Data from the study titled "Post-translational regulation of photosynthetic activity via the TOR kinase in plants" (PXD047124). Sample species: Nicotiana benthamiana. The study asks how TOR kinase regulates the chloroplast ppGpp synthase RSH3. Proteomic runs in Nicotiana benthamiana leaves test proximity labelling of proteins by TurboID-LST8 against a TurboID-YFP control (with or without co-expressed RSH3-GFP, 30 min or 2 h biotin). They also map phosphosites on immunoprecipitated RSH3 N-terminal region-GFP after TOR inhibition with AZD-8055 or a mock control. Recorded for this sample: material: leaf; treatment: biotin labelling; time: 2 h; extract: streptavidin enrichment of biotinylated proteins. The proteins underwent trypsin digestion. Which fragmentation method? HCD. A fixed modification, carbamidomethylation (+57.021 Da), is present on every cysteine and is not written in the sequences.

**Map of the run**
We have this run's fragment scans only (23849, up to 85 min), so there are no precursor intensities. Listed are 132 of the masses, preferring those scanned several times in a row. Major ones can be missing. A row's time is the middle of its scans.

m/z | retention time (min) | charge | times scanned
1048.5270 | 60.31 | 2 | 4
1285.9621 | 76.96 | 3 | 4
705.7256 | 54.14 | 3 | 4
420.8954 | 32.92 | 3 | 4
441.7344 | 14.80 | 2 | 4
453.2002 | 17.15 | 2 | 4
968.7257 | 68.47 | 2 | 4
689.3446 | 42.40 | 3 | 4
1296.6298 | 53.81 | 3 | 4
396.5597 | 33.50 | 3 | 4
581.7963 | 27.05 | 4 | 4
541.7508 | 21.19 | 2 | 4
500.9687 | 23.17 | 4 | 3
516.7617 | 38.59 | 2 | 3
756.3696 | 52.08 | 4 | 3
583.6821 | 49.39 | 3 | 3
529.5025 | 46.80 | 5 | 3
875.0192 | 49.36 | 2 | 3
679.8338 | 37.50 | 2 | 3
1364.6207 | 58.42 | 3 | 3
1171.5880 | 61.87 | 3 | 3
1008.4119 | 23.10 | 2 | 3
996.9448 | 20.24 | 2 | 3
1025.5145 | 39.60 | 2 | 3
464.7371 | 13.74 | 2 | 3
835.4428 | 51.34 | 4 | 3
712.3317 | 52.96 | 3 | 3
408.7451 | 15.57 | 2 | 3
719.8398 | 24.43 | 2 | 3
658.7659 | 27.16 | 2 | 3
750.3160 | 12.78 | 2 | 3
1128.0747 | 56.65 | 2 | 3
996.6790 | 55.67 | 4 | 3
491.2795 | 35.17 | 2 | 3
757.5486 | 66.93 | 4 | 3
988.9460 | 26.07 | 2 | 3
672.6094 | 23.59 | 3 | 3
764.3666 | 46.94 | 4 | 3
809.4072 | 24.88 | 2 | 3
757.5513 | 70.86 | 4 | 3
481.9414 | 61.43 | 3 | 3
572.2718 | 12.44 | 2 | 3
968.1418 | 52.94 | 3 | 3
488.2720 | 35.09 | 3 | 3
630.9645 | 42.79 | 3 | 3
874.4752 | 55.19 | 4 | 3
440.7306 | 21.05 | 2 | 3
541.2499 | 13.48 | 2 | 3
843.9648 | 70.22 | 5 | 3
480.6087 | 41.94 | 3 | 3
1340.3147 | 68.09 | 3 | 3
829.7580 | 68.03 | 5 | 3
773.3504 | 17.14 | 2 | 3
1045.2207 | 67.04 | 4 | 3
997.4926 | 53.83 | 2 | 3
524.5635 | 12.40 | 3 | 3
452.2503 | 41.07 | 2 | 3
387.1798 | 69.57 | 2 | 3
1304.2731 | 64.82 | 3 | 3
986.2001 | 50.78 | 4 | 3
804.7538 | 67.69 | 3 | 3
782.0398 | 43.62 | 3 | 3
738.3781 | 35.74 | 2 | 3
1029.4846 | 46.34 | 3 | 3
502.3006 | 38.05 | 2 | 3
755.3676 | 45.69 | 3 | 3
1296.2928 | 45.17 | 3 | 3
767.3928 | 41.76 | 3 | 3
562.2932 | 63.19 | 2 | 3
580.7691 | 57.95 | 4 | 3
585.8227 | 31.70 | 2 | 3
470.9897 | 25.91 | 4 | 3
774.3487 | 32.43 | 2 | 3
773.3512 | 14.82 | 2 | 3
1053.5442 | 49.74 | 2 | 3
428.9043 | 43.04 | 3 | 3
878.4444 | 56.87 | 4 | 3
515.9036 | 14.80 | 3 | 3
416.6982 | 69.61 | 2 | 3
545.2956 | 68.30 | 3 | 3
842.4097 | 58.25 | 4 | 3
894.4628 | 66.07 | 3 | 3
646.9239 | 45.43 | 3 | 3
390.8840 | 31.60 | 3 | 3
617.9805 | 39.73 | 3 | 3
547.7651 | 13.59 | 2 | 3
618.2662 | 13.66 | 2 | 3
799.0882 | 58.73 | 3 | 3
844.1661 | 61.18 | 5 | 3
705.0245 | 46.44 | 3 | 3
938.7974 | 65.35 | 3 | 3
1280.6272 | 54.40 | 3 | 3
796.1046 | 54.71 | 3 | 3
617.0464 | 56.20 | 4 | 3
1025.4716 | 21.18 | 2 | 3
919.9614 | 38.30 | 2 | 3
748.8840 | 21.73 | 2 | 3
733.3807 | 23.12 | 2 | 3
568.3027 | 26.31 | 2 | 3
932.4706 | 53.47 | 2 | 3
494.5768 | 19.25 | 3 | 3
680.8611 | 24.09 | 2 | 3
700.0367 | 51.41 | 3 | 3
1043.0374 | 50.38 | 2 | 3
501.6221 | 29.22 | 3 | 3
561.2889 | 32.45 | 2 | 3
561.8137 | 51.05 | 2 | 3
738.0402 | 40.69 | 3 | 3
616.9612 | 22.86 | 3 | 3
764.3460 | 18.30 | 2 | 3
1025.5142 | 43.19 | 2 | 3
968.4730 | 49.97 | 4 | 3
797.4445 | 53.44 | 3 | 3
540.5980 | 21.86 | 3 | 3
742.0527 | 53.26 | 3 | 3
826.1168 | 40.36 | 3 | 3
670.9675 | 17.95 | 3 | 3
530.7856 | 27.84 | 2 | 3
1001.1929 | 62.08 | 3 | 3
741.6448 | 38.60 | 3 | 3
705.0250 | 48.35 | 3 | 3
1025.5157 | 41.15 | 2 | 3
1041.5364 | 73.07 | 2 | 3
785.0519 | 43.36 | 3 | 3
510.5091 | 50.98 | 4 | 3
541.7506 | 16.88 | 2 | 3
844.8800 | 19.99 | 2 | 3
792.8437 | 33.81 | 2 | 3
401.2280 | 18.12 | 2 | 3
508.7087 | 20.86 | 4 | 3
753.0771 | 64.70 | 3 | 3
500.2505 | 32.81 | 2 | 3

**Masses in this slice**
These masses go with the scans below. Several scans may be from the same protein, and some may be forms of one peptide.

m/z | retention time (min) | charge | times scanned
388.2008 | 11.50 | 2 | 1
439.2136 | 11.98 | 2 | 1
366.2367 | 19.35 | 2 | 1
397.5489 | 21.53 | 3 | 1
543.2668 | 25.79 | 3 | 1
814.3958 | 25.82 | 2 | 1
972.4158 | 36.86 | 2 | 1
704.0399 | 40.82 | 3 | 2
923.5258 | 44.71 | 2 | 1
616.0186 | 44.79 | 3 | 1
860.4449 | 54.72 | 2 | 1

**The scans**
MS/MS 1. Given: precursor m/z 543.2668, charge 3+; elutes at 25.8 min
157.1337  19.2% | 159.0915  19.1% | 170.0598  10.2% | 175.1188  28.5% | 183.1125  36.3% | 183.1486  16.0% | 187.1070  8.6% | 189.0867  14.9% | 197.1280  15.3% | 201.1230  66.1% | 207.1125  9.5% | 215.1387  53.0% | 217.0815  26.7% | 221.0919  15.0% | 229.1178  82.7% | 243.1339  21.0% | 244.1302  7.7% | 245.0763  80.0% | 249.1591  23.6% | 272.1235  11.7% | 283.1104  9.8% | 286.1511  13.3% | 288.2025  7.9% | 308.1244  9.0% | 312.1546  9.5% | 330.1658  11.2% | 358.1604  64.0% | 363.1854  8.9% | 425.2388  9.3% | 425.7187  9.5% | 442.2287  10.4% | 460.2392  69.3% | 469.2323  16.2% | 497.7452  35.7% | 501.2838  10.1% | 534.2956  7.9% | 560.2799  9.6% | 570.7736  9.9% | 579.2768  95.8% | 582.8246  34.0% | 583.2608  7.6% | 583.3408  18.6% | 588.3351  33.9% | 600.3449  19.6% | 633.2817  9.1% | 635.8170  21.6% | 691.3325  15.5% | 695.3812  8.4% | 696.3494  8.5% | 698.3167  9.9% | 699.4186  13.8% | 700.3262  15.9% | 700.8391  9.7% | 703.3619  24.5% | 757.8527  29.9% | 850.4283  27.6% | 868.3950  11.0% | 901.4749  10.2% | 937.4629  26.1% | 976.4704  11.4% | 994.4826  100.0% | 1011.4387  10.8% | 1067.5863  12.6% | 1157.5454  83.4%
Fragment annotation: 363.19: y3 +SEK | 460.24: y4 +P | 588.34: y5 +K | 703.36: y6 +D | 850.43: y7 +F | 425.72: y7^2 | 937.46: y8 +S | 469.23: y8^2 | 994.48: y9 +G | 497.75: y9^2 | 1157.55: y10 +Y | 579.28: y10^2 | 635.82: y11^2 +I | 757.85: y13^2 +DE | 229.12: b2 +LD | 358.16: b3 +E | 691.33: b6 +IYG | 442.23: y4-H2O | 976.47: y9-H2O | 201.12: a2 | 330.17: a3 | 189.09: SE-CO internal | 215.14: EI-CO internal | 217.08: SE internal | 221.09: YG internal | 243.13: EI internal | 244.13: DK internal | 245.08: DE internal | 308.12: YGS internal
Leading candidate: LDEIYGSFDKPSEK (very high, 99%)

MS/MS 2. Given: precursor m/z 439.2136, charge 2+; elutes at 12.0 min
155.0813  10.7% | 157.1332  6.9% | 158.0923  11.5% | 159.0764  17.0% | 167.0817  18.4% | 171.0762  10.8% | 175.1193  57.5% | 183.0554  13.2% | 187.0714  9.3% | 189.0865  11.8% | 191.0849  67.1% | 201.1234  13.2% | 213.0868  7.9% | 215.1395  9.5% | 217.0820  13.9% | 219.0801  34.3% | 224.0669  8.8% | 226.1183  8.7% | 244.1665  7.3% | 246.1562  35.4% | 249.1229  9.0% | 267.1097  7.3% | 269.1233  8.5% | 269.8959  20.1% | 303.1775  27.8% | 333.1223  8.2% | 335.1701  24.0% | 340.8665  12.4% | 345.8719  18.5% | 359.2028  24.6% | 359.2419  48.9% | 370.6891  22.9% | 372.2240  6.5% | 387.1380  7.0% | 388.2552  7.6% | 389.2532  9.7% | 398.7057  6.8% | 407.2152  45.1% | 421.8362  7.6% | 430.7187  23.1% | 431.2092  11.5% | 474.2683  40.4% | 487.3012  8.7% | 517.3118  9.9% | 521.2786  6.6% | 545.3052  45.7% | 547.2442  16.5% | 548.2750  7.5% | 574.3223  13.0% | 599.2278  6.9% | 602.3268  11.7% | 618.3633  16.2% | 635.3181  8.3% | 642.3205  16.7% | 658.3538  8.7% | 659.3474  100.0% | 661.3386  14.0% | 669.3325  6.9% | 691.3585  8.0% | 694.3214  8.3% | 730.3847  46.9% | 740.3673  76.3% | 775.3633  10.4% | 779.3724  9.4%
Fragment annotation: 175.12: y1 +R | 246.16: y2 +A | 359.24: y3 +I | 474.27: y4 +D | 545.31: y5 +A | 659.35: y6 +N | 730.38: y7 +A | 219.08: b2 +M[Oxidation]A | 333.12: b3 +N | 158.09: y1-NH3 | 642.32: y6-NH3 | 155.08: b2-CH4SO | 269.12: b3-CH4SO | 387.14: b4-NH3 | 191.08: a2 | 407.22: parent-CH4SO^2 | 159.08: AD-CO internal | 187.07: AD internal
Leading candidate: M[Oxidation]ANADIAR (low, 50%); alternatively M[Oxidation]ANADLAR (low, 50%)
I/L variants: identical fragment masses.

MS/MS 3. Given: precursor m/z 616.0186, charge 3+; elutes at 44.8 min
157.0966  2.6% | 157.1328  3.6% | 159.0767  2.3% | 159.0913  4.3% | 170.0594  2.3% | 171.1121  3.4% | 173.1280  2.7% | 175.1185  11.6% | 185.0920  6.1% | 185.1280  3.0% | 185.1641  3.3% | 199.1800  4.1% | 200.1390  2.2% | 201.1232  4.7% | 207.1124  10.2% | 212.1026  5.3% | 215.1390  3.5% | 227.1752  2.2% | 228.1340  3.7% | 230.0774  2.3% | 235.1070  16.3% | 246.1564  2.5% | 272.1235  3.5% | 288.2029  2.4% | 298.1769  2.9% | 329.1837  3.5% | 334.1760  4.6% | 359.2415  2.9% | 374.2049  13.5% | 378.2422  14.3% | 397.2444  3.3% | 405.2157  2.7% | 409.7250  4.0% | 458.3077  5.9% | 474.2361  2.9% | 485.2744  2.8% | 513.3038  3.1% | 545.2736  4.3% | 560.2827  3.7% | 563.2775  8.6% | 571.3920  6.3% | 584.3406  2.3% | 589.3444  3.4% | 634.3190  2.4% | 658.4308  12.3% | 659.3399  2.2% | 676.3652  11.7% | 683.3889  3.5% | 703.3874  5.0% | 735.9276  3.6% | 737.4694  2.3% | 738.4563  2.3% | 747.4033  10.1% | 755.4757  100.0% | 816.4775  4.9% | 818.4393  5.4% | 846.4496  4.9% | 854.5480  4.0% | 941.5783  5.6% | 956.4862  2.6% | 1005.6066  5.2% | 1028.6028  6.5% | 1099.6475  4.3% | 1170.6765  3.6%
Fragment annotation: 175.12: y1 +R | 246.16: y2 +A | 359.24: y3 +L | 458.31: y4 +V | 571.39: y5 +L | 658.43: y6 +S | 755.48: y7 +P | 378.24: y7^2 | 854.55: y8 +V | 941.58: y9 +S | 1028.60: y10 +S | 1099.65: y11 +A | 1170.68: y12 +A | 235.11: b2 +YA | 334.18: b3 +V | 405.22: b4 +A | 563.28: b6 +SA | 676.37: b7 +I | 747.40: b8 +A | 818.44: b9 +A | 737.47: y7-H2O | 738.46: y7-NH3 | 474.24: b5-H2O | 545.27: b6-H2O | 207.11: a2 | 157.10: PS-CO internal | 157.13: AI-CO internal | 159.08: AS internal | 171.11: AV internal | 173.13: SL-CO internal | 185.09: PS internal | 185.13: AI internal | 201.12: SL internal | 298.18: PSL internal | 329.18: AVAS internal | 397.24: VPSL internal
Leading candidate: YAVASAIAASSVPSLVLAR (very high, 99%)

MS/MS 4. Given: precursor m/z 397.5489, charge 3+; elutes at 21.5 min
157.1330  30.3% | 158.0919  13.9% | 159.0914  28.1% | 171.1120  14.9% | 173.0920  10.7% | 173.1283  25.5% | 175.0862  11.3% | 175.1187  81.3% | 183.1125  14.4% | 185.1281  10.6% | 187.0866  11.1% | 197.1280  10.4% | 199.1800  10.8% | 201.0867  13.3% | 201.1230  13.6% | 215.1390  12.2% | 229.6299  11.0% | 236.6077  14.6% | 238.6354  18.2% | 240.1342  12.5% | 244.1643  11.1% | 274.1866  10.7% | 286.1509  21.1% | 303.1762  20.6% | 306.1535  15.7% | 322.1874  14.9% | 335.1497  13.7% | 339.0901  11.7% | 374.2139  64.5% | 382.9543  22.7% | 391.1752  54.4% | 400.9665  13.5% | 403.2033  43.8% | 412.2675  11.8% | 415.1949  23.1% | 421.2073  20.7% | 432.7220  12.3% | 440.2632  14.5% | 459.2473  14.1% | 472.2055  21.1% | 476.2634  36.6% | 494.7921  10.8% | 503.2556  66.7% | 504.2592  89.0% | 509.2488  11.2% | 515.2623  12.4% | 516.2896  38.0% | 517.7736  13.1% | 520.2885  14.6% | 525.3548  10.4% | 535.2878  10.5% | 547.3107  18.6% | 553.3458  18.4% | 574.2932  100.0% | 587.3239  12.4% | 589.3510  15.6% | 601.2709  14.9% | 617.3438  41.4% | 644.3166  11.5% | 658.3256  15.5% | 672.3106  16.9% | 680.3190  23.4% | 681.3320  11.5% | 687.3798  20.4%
Fragment annotation: 175.12: y1 +R | 303.18: y2 +Q | 374.21: y3 +A | 503.26: y4 +E | 574.29: y5 +A | 687.38: y6 +L | 391.18: b3 +RM[Oxidation]S | 504.26: b4 +L | 617.34: b5 +L | 158.09: y1-NH3 | 286.15: y2-NH3 | 187.09: b3-H2O^2 | 440.26: b4-CH4SO | 553.35: b5-CH4SO | 476.26: a4 | 589.35: a5 | 157.13: LA-CO internal | 173.09: AE-CO internal | 173.13: SL-CO internal | 183.11: SL-H2O internal | 185.13: LA internal | 201.09: AE internal | 201.12: SL internal
Leading candidate: RM[Oxidation]SLLAEAQR (very high, 99%)

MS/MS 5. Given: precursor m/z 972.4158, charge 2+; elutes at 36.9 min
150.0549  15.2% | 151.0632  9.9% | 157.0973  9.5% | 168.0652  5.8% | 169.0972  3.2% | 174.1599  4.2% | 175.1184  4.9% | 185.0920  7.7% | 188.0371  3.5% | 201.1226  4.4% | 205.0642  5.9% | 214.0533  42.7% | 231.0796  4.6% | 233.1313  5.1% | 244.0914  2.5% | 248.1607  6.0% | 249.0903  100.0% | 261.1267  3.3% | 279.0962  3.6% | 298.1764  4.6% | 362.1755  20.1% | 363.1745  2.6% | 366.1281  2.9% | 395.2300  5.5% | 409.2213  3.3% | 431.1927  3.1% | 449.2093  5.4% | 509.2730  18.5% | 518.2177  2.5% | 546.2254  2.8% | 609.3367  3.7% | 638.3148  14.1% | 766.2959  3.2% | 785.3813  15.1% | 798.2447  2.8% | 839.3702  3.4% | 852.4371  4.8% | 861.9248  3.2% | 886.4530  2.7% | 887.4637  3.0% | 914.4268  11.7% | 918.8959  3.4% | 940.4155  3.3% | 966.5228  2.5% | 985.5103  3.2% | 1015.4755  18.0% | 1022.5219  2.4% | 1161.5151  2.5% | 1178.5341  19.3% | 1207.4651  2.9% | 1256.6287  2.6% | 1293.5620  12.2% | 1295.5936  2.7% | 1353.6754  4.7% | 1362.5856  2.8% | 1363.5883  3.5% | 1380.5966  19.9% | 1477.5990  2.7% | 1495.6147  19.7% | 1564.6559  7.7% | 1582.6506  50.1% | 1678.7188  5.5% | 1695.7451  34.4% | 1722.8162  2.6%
Fragment annotation: 248.16: y2 +TK | 395.23: y3 +F | 509.27: y4 +N | 638.31: y5 +E | 785.38: y6 +F | 914.43: y7 +E | 1015.48: y8 +T | 1178.53: y9 +Y | 1293.56: y10 +D | 1380.60: y11 +S | 1495.61: y12 +D | 1582.65: y13 +S | 1695.75: y14 +I | 249.09: b2 +TM[Oxidation] | 362.18: b3 +I | 449.21: b4 +S | 766.30: b7 +DSD | 1161.52: y9-NH3 | 1362.59: y11-H2O | 1477.60: y12-H2O | 1564.66: y13-H2O | 1678.72: y14-NH3 | 839.37: y14-H2O^2 | 185.09: b2-CH4SO | 231.08: b2-H2O | 298.18: b3-CH4SO | 431.19: b4-H2O | 546.23: b5-H2O | 940.42: parent-CH4SO^2 | 201.12: IS internal | 233.13: M[Oxidation]I-CO internal | 244.09: EN internal | 261.13: M[Oxidation]I internal | 279.10: DY internal | 366.13: SDY internal | 1363.59: y11-H2O isotope
Leading candidate: TM[Oxidation]ISDSDYTEFENFTK (very high, 99%)

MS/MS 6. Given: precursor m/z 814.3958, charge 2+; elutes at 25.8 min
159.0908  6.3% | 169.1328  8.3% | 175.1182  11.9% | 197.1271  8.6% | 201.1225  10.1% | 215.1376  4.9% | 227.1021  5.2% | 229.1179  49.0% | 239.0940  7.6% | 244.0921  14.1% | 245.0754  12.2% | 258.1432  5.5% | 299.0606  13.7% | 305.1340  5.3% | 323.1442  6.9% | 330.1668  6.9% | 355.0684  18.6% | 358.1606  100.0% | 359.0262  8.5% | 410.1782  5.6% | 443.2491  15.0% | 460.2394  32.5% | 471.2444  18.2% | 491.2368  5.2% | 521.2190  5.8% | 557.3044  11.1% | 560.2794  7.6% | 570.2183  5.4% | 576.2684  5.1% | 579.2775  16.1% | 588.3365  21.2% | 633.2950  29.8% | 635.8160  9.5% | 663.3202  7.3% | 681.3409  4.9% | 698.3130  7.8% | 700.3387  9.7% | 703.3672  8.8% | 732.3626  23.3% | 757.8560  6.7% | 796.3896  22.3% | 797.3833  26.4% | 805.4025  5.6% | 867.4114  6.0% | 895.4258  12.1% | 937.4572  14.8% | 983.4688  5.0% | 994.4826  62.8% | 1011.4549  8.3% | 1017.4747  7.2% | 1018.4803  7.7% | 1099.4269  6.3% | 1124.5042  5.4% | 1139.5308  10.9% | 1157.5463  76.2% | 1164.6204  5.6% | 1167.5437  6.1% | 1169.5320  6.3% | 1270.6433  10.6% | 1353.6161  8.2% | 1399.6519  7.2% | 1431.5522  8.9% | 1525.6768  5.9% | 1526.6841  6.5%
Same neutral mass as scan 1, in a different charge state and at about the same time. Shared peaks include scan 1's y5, y6, y8, y9, y10, y10^2, y11^2 and y13^2.
Fragment annotation: 460.24: y4 | 588.34: y5 +K | 703.37: y6 +D | 937.46: y8 +SF | 994.48: y9 +G | 1157.55: y10 +Y | 579.28: y10^2 | 1270.64: y11 +I | 635.82: y11^2 | 1399.65: y12 +E | 700.34: y12^2 | 757.86: y13^2 +D | 229.12: b2 +LD | 358.16: b3 +E | 471.24: b4 +I | 633.30: b11^2 | 258.14: y2-H2O | 1139.53: y10-H2O | 576.27: b10-NH3^2 | 201.12: a2 | 330.17: a3 | 443.25: a4 | 805.40: parent-H2O^2 | 245.08: DE internal
Leading candidate: LDEIYGSFDKPSEK (very high, 99%)

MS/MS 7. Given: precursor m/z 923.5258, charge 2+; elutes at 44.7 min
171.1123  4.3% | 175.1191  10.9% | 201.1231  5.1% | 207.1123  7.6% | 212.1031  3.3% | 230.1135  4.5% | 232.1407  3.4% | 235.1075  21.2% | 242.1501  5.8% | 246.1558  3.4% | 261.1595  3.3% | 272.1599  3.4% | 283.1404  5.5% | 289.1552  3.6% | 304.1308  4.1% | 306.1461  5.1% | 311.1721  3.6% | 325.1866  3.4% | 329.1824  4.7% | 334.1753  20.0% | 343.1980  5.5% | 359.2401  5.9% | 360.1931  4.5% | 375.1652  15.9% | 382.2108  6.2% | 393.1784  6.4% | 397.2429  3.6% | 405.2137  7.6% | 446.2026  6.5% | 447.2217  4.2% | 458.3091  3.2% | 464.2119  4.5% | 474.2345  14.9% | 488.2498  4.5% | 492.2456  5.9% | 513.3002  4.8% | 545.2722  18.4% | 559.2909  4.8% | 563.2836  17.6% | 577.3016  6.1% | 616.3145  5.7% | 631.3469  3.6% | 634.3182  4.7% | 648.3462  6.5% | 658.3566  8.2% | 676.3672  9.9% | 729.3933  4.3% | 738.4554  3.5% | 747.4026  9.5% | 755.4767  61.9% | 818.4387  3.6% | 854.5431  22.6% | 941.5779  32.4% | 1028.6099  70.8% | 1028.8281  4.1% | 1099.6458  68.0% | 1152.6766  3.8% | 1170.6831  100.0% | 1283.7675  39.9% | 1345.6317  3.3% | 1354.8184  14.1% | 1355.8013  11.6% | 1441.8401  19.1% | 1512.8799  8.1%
Same neutral mass as scan 3, in a different charge state and at about the same time. The peaks in common include scan 3's y3, y4, y7, y8, y9, y10, y11 and y12.
Fragment annotation: 175.12: y1 +R | 246.16: y2 +A | 359.24: y3 +L | 458.31: y4 +V | 755.48: y7 +PSL | 854.54: y8 +V | 941.58: y9 +S | 1028.61: y10 +S | 1099.65: y11 +A | 1170.68: y12 +A | 1283.77: y13 +I | 1441.84: y15 +SA | 1512.88: y16 +A | 235.11: b2 +YA | 334.18: b3 +V | 405.21: b4 +A | 492.25: b5 +S | 563.28: b6 +A | 676.37: b7 +I | 747.40: b8 +A | 818.44: b9 +A | 738.46: y7-NH3 | 1152.68: y12-H2O | 474.23: b5-H2O | 545.27: b6-H2O | 658.36: b7-H2O | 729.39: b8-H2O | 207.11: a2 | 171.11: AV internal | 201.12: SL internal | 212.10: ASA-H2O internal | 230.11: ASA internal | 242.15: AVA internal | 272.16: SAI internal | 329.18: AVAS internal | 343.20: ASAI internal | 397.24: VPSL internal
Leading candidate: YAVASAIAASSVPSLVLAR (very high, 99%)

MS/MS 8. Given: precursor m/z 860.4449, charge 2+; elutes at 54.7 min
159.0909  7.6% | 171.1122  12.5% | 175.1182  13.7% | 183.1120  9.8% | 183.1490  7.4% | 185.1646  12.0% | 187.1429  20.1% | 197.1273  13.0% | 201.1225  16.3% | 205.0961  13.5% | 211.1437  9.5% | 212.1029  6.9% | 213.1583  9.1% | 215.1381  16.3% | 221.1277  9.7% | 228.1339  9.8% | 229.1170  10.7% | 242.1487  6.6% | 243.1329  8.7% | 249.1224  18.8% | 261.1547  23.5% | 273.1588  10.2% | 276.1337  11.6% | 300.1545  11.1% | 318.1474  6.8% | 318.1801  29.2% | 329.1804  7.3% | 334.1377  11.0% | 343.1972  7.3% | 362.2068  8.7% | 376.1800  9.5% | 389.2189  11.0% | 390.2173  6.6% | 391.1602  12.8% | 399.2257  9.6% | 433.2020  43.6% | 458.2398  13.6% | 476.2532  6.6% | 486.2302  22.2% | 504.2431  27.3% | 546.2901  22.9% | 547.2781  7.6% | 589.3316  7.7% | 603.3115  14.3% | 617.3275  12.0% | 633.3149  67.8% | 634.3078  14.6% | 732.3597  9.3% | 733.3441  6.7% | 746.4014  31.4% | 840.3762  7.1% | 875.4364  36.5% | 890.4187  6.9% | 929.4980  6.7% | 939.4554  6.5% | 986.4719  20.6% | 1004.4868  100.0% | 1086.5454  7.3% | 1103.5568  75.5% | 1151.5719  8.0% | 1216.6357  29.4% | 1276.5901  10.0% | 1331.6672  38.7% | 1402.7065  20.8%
Fragment annotation: 261.15: y3 +GGK | 376.18: y4 +D | 433.20: y5 +G | 546.29: y6 +L | 633.31: y7 +S | 746.40: y8 +I | 875.44: y9 +E | 1004.49: y10 +E | 1103.56: y11 +V | 1216.64: y12 +L | 1331.67: y13 +D | 1402.71: y14 +A | 171.11: b2 +LG | 318.18: b3 +F | 389.22: b4 +A | 504.24: b5 +D | 617.33: b6 +L | 986.47: y10-H2O | 486.23: b5-H2O | 589.33: a6 | 183.11: IS-H2O internal | 185.16: LV-CO internal | 201.12: IS internal | 205.10: GF internal | 213.16: LV internal | 215.14: EI-CO internal | 229.12: DL internal | 243.13: EI internal | 276.13: GFA internal | 300.15: ADL internal | 334.14: FAD internal | 391.16: GFAD internal | 399.23: ADLV internal
Leading candidate: LGFADLVEEISLGDGGK (very high, 99%)

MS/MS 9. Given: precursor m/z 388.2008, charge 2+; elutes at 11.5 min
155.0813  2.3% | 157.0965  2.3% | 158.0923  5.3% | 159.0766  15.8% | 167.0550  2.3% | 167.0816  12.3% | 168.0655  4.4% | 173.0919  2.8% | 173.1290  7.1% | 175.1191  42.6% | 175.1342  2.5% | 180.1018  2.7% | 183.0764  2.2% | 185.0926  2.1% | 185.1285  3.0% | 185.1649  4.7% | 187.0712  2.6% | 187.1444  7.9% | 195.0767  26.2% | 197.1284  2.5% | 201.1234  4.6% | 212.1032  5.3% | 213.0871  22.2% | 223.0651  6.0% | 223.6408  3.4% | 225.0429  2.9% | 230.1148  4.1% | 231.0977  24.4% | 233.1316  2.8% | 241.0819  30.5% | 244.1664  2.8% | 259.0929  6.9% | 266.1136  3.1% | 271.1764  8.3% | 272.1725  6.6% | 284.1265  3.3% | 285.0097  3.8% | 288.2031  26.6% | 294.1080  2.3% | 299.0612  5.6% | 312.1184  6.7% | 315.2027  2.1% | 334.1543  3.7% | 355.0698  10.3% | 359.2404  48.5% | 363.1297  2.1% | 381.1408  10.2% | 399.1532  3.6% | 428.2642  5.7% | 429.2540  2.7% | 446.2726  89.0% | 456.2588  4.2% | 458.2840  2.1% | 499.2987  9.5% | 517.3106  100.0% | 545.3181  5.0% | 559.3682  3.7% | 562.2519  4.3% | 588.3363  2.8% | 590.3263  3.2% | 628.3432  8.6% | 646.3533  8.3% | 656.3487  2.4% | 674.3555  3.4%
Fragment annotation: 175.12: y1 +R | 288.20: y2 +I | 359.24: y3 +A | 446.27: y4 +S | 223.64: y4^2 | 517.31: y5 +A | 646.35: y6 +E | 259.09: b2 +EE | 158.09: y1-NH3 | 271.18: y2-NH3 | 428.26: y4-H2O | 499.30: y5-H2O | 628.34: y6-H2O | 241.08: b2-H2O | 312.12: b3-H2O | 399.15: b4-H2O | 231.10: a2 | 159.08: AS internal | 185.13: AI internal | 212.10: ASA-H2O internal | 230.11: ASA internal
Leading candidate: EEASAIR (very high, 99%)

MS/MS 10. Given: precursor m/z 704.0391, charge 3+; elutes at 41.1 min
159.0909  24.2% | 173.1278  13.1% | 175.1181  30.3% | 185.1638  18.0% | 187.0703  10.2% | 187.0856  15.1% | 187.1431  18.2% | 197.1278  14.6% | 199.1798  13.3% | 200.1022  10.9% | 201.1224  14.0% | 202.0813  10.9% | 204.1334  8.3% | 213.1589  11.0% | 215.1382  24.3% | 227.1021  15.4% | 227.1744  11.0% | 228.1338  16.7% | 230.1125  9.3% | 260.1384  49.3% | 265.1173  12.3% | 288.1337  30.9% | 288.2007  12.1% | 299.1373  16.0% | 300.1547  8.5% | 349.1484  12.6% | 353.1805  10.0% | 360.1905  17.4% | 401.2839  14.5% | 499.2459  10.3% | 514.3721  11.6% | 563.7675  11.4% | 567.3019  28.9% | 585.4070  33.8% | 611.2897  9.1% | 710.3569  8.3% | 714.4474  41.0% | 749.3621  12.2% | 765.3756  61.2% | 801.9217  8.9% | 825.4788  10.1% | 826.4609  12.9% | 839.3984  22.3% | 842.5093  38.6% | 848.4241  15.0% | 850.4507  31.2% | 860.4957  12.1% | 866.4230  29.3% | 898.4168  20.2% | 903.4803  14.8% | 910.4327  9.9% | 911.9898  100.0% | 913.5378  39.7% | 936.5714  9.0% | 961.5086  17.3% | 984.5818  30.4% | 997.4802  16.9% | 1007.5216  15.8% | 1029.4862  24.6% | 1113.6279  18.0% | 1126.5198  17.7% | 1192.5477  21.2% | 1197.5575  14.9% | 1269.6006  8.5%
Fragment annotation: none made
Leading candidate: none found

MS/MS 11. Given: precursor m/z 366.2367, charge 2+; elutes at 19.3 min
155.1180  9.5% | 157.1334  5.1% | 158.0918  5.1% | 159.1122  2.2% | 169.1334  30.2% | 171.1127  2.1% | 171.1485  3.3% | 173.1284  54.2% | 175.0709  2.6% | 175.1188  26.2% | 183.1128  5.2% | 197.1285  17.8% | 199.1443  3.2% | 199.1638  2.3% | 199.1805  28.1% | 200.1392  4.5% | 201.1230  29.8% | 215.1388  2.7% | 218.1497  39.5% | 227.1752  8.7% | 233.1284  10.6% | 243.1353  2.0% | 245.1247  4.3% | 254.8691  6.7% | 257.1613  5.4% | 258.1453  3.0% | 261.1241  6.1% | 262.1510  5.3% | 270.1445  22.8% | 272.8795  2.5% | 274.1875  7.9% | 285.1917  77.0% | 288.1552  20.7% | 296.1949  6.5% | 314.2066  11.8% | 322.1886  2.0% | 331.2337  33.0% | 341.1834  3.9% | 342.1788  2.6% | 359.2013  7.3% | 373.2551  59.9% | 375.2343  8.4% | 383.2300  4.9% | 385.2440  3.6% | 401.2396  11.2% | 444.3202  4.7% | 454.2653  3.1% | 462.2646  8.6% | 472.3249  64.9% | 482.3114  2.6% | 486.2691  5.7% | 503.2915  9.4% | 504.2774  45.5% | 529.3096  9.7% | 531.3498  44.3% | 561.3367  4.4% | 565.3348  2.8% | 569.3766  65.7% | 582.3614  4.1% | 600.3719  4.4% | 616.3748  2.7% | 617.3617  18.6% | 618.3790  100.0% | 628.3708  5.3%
Fragment annotation: 218.15: y2 +AK | 331.23: y3 +L | 444.32: y4 +I | 531.35: y5 +S | 618.38: y6 +S | 201.12: b2 +LS | 288.16: b3 +S | 401.24: b4 +I | 200.14: y2-H2O | 314.21: y3-NH3 | 600.37: y6-H2O | 183.11: b2-H2O | 270.14: b3-H2O | 383.23: b4-H2O | 173.13: a2 | 385.24: SILA internal
Leading candidate: LSSILAK (very high, 98%)

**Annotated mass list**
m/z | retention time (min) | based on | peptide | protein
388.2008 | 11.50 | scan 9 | EEASAIR | 60S ribosomal protein L4-1-like (A0A1U7YQQ1)
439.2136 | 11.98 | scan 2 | M[Oxidation]ANADIAR (I or L uncertain) | 60S ribosomal protein L4-1-like (A0A1U7YQQ1)
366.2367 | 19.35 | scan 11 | LSSILAK | 60S ribosomal protein L13a-4 (A0A1U7VGN7)
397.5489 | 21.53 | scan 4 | RM[Oxidation]SLLAEAQR | 60S ribosomal protein L4-1-like (A0A1U7YQQ1)
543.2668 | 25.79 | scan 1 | LDEIYGSFDKPSEK | 60S ribosomal protein L4-1-like (A0A1U7YQQ1)
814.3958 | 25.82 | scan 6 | LDEIYGSFDKPSEK | 60S ribosomal protein L4-1-like (A0A1U7YQQ1)
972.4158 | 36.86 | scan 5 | TM[Oxidation]ISDSDYTEFENFTK | a variant or close relative of 60S ribosomal protein L4-1-like (A0A1U7YQQ1)
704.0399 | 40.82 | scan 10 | unlabelled | -
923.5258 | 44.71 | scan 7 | YAVASAIAASSVPSLVLAR | a variant or close relative of 60S ribosomal protein L4-1-like (A0A1U7YQQ1)
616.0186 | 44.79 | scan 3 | YAVASAIAASSVPSLVLAR | a variant or close relative of 60S ribosomal protein L4-1-like (A0A1U7YQQ1)
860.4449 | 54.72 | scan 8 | LGFADLVEEISLGDGGK | T-complex protein 1 subunit delta (A0A1U7Y5F3)

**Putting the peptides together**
- Scans 1, 2, 3, 4, 5, 6, 7 and 9: 6 peptides of 60S ribosomal protein L4-1-like (LOC104247289, A0A1U7YQQ1, Nicotiana sylvestris) or of its close relatives.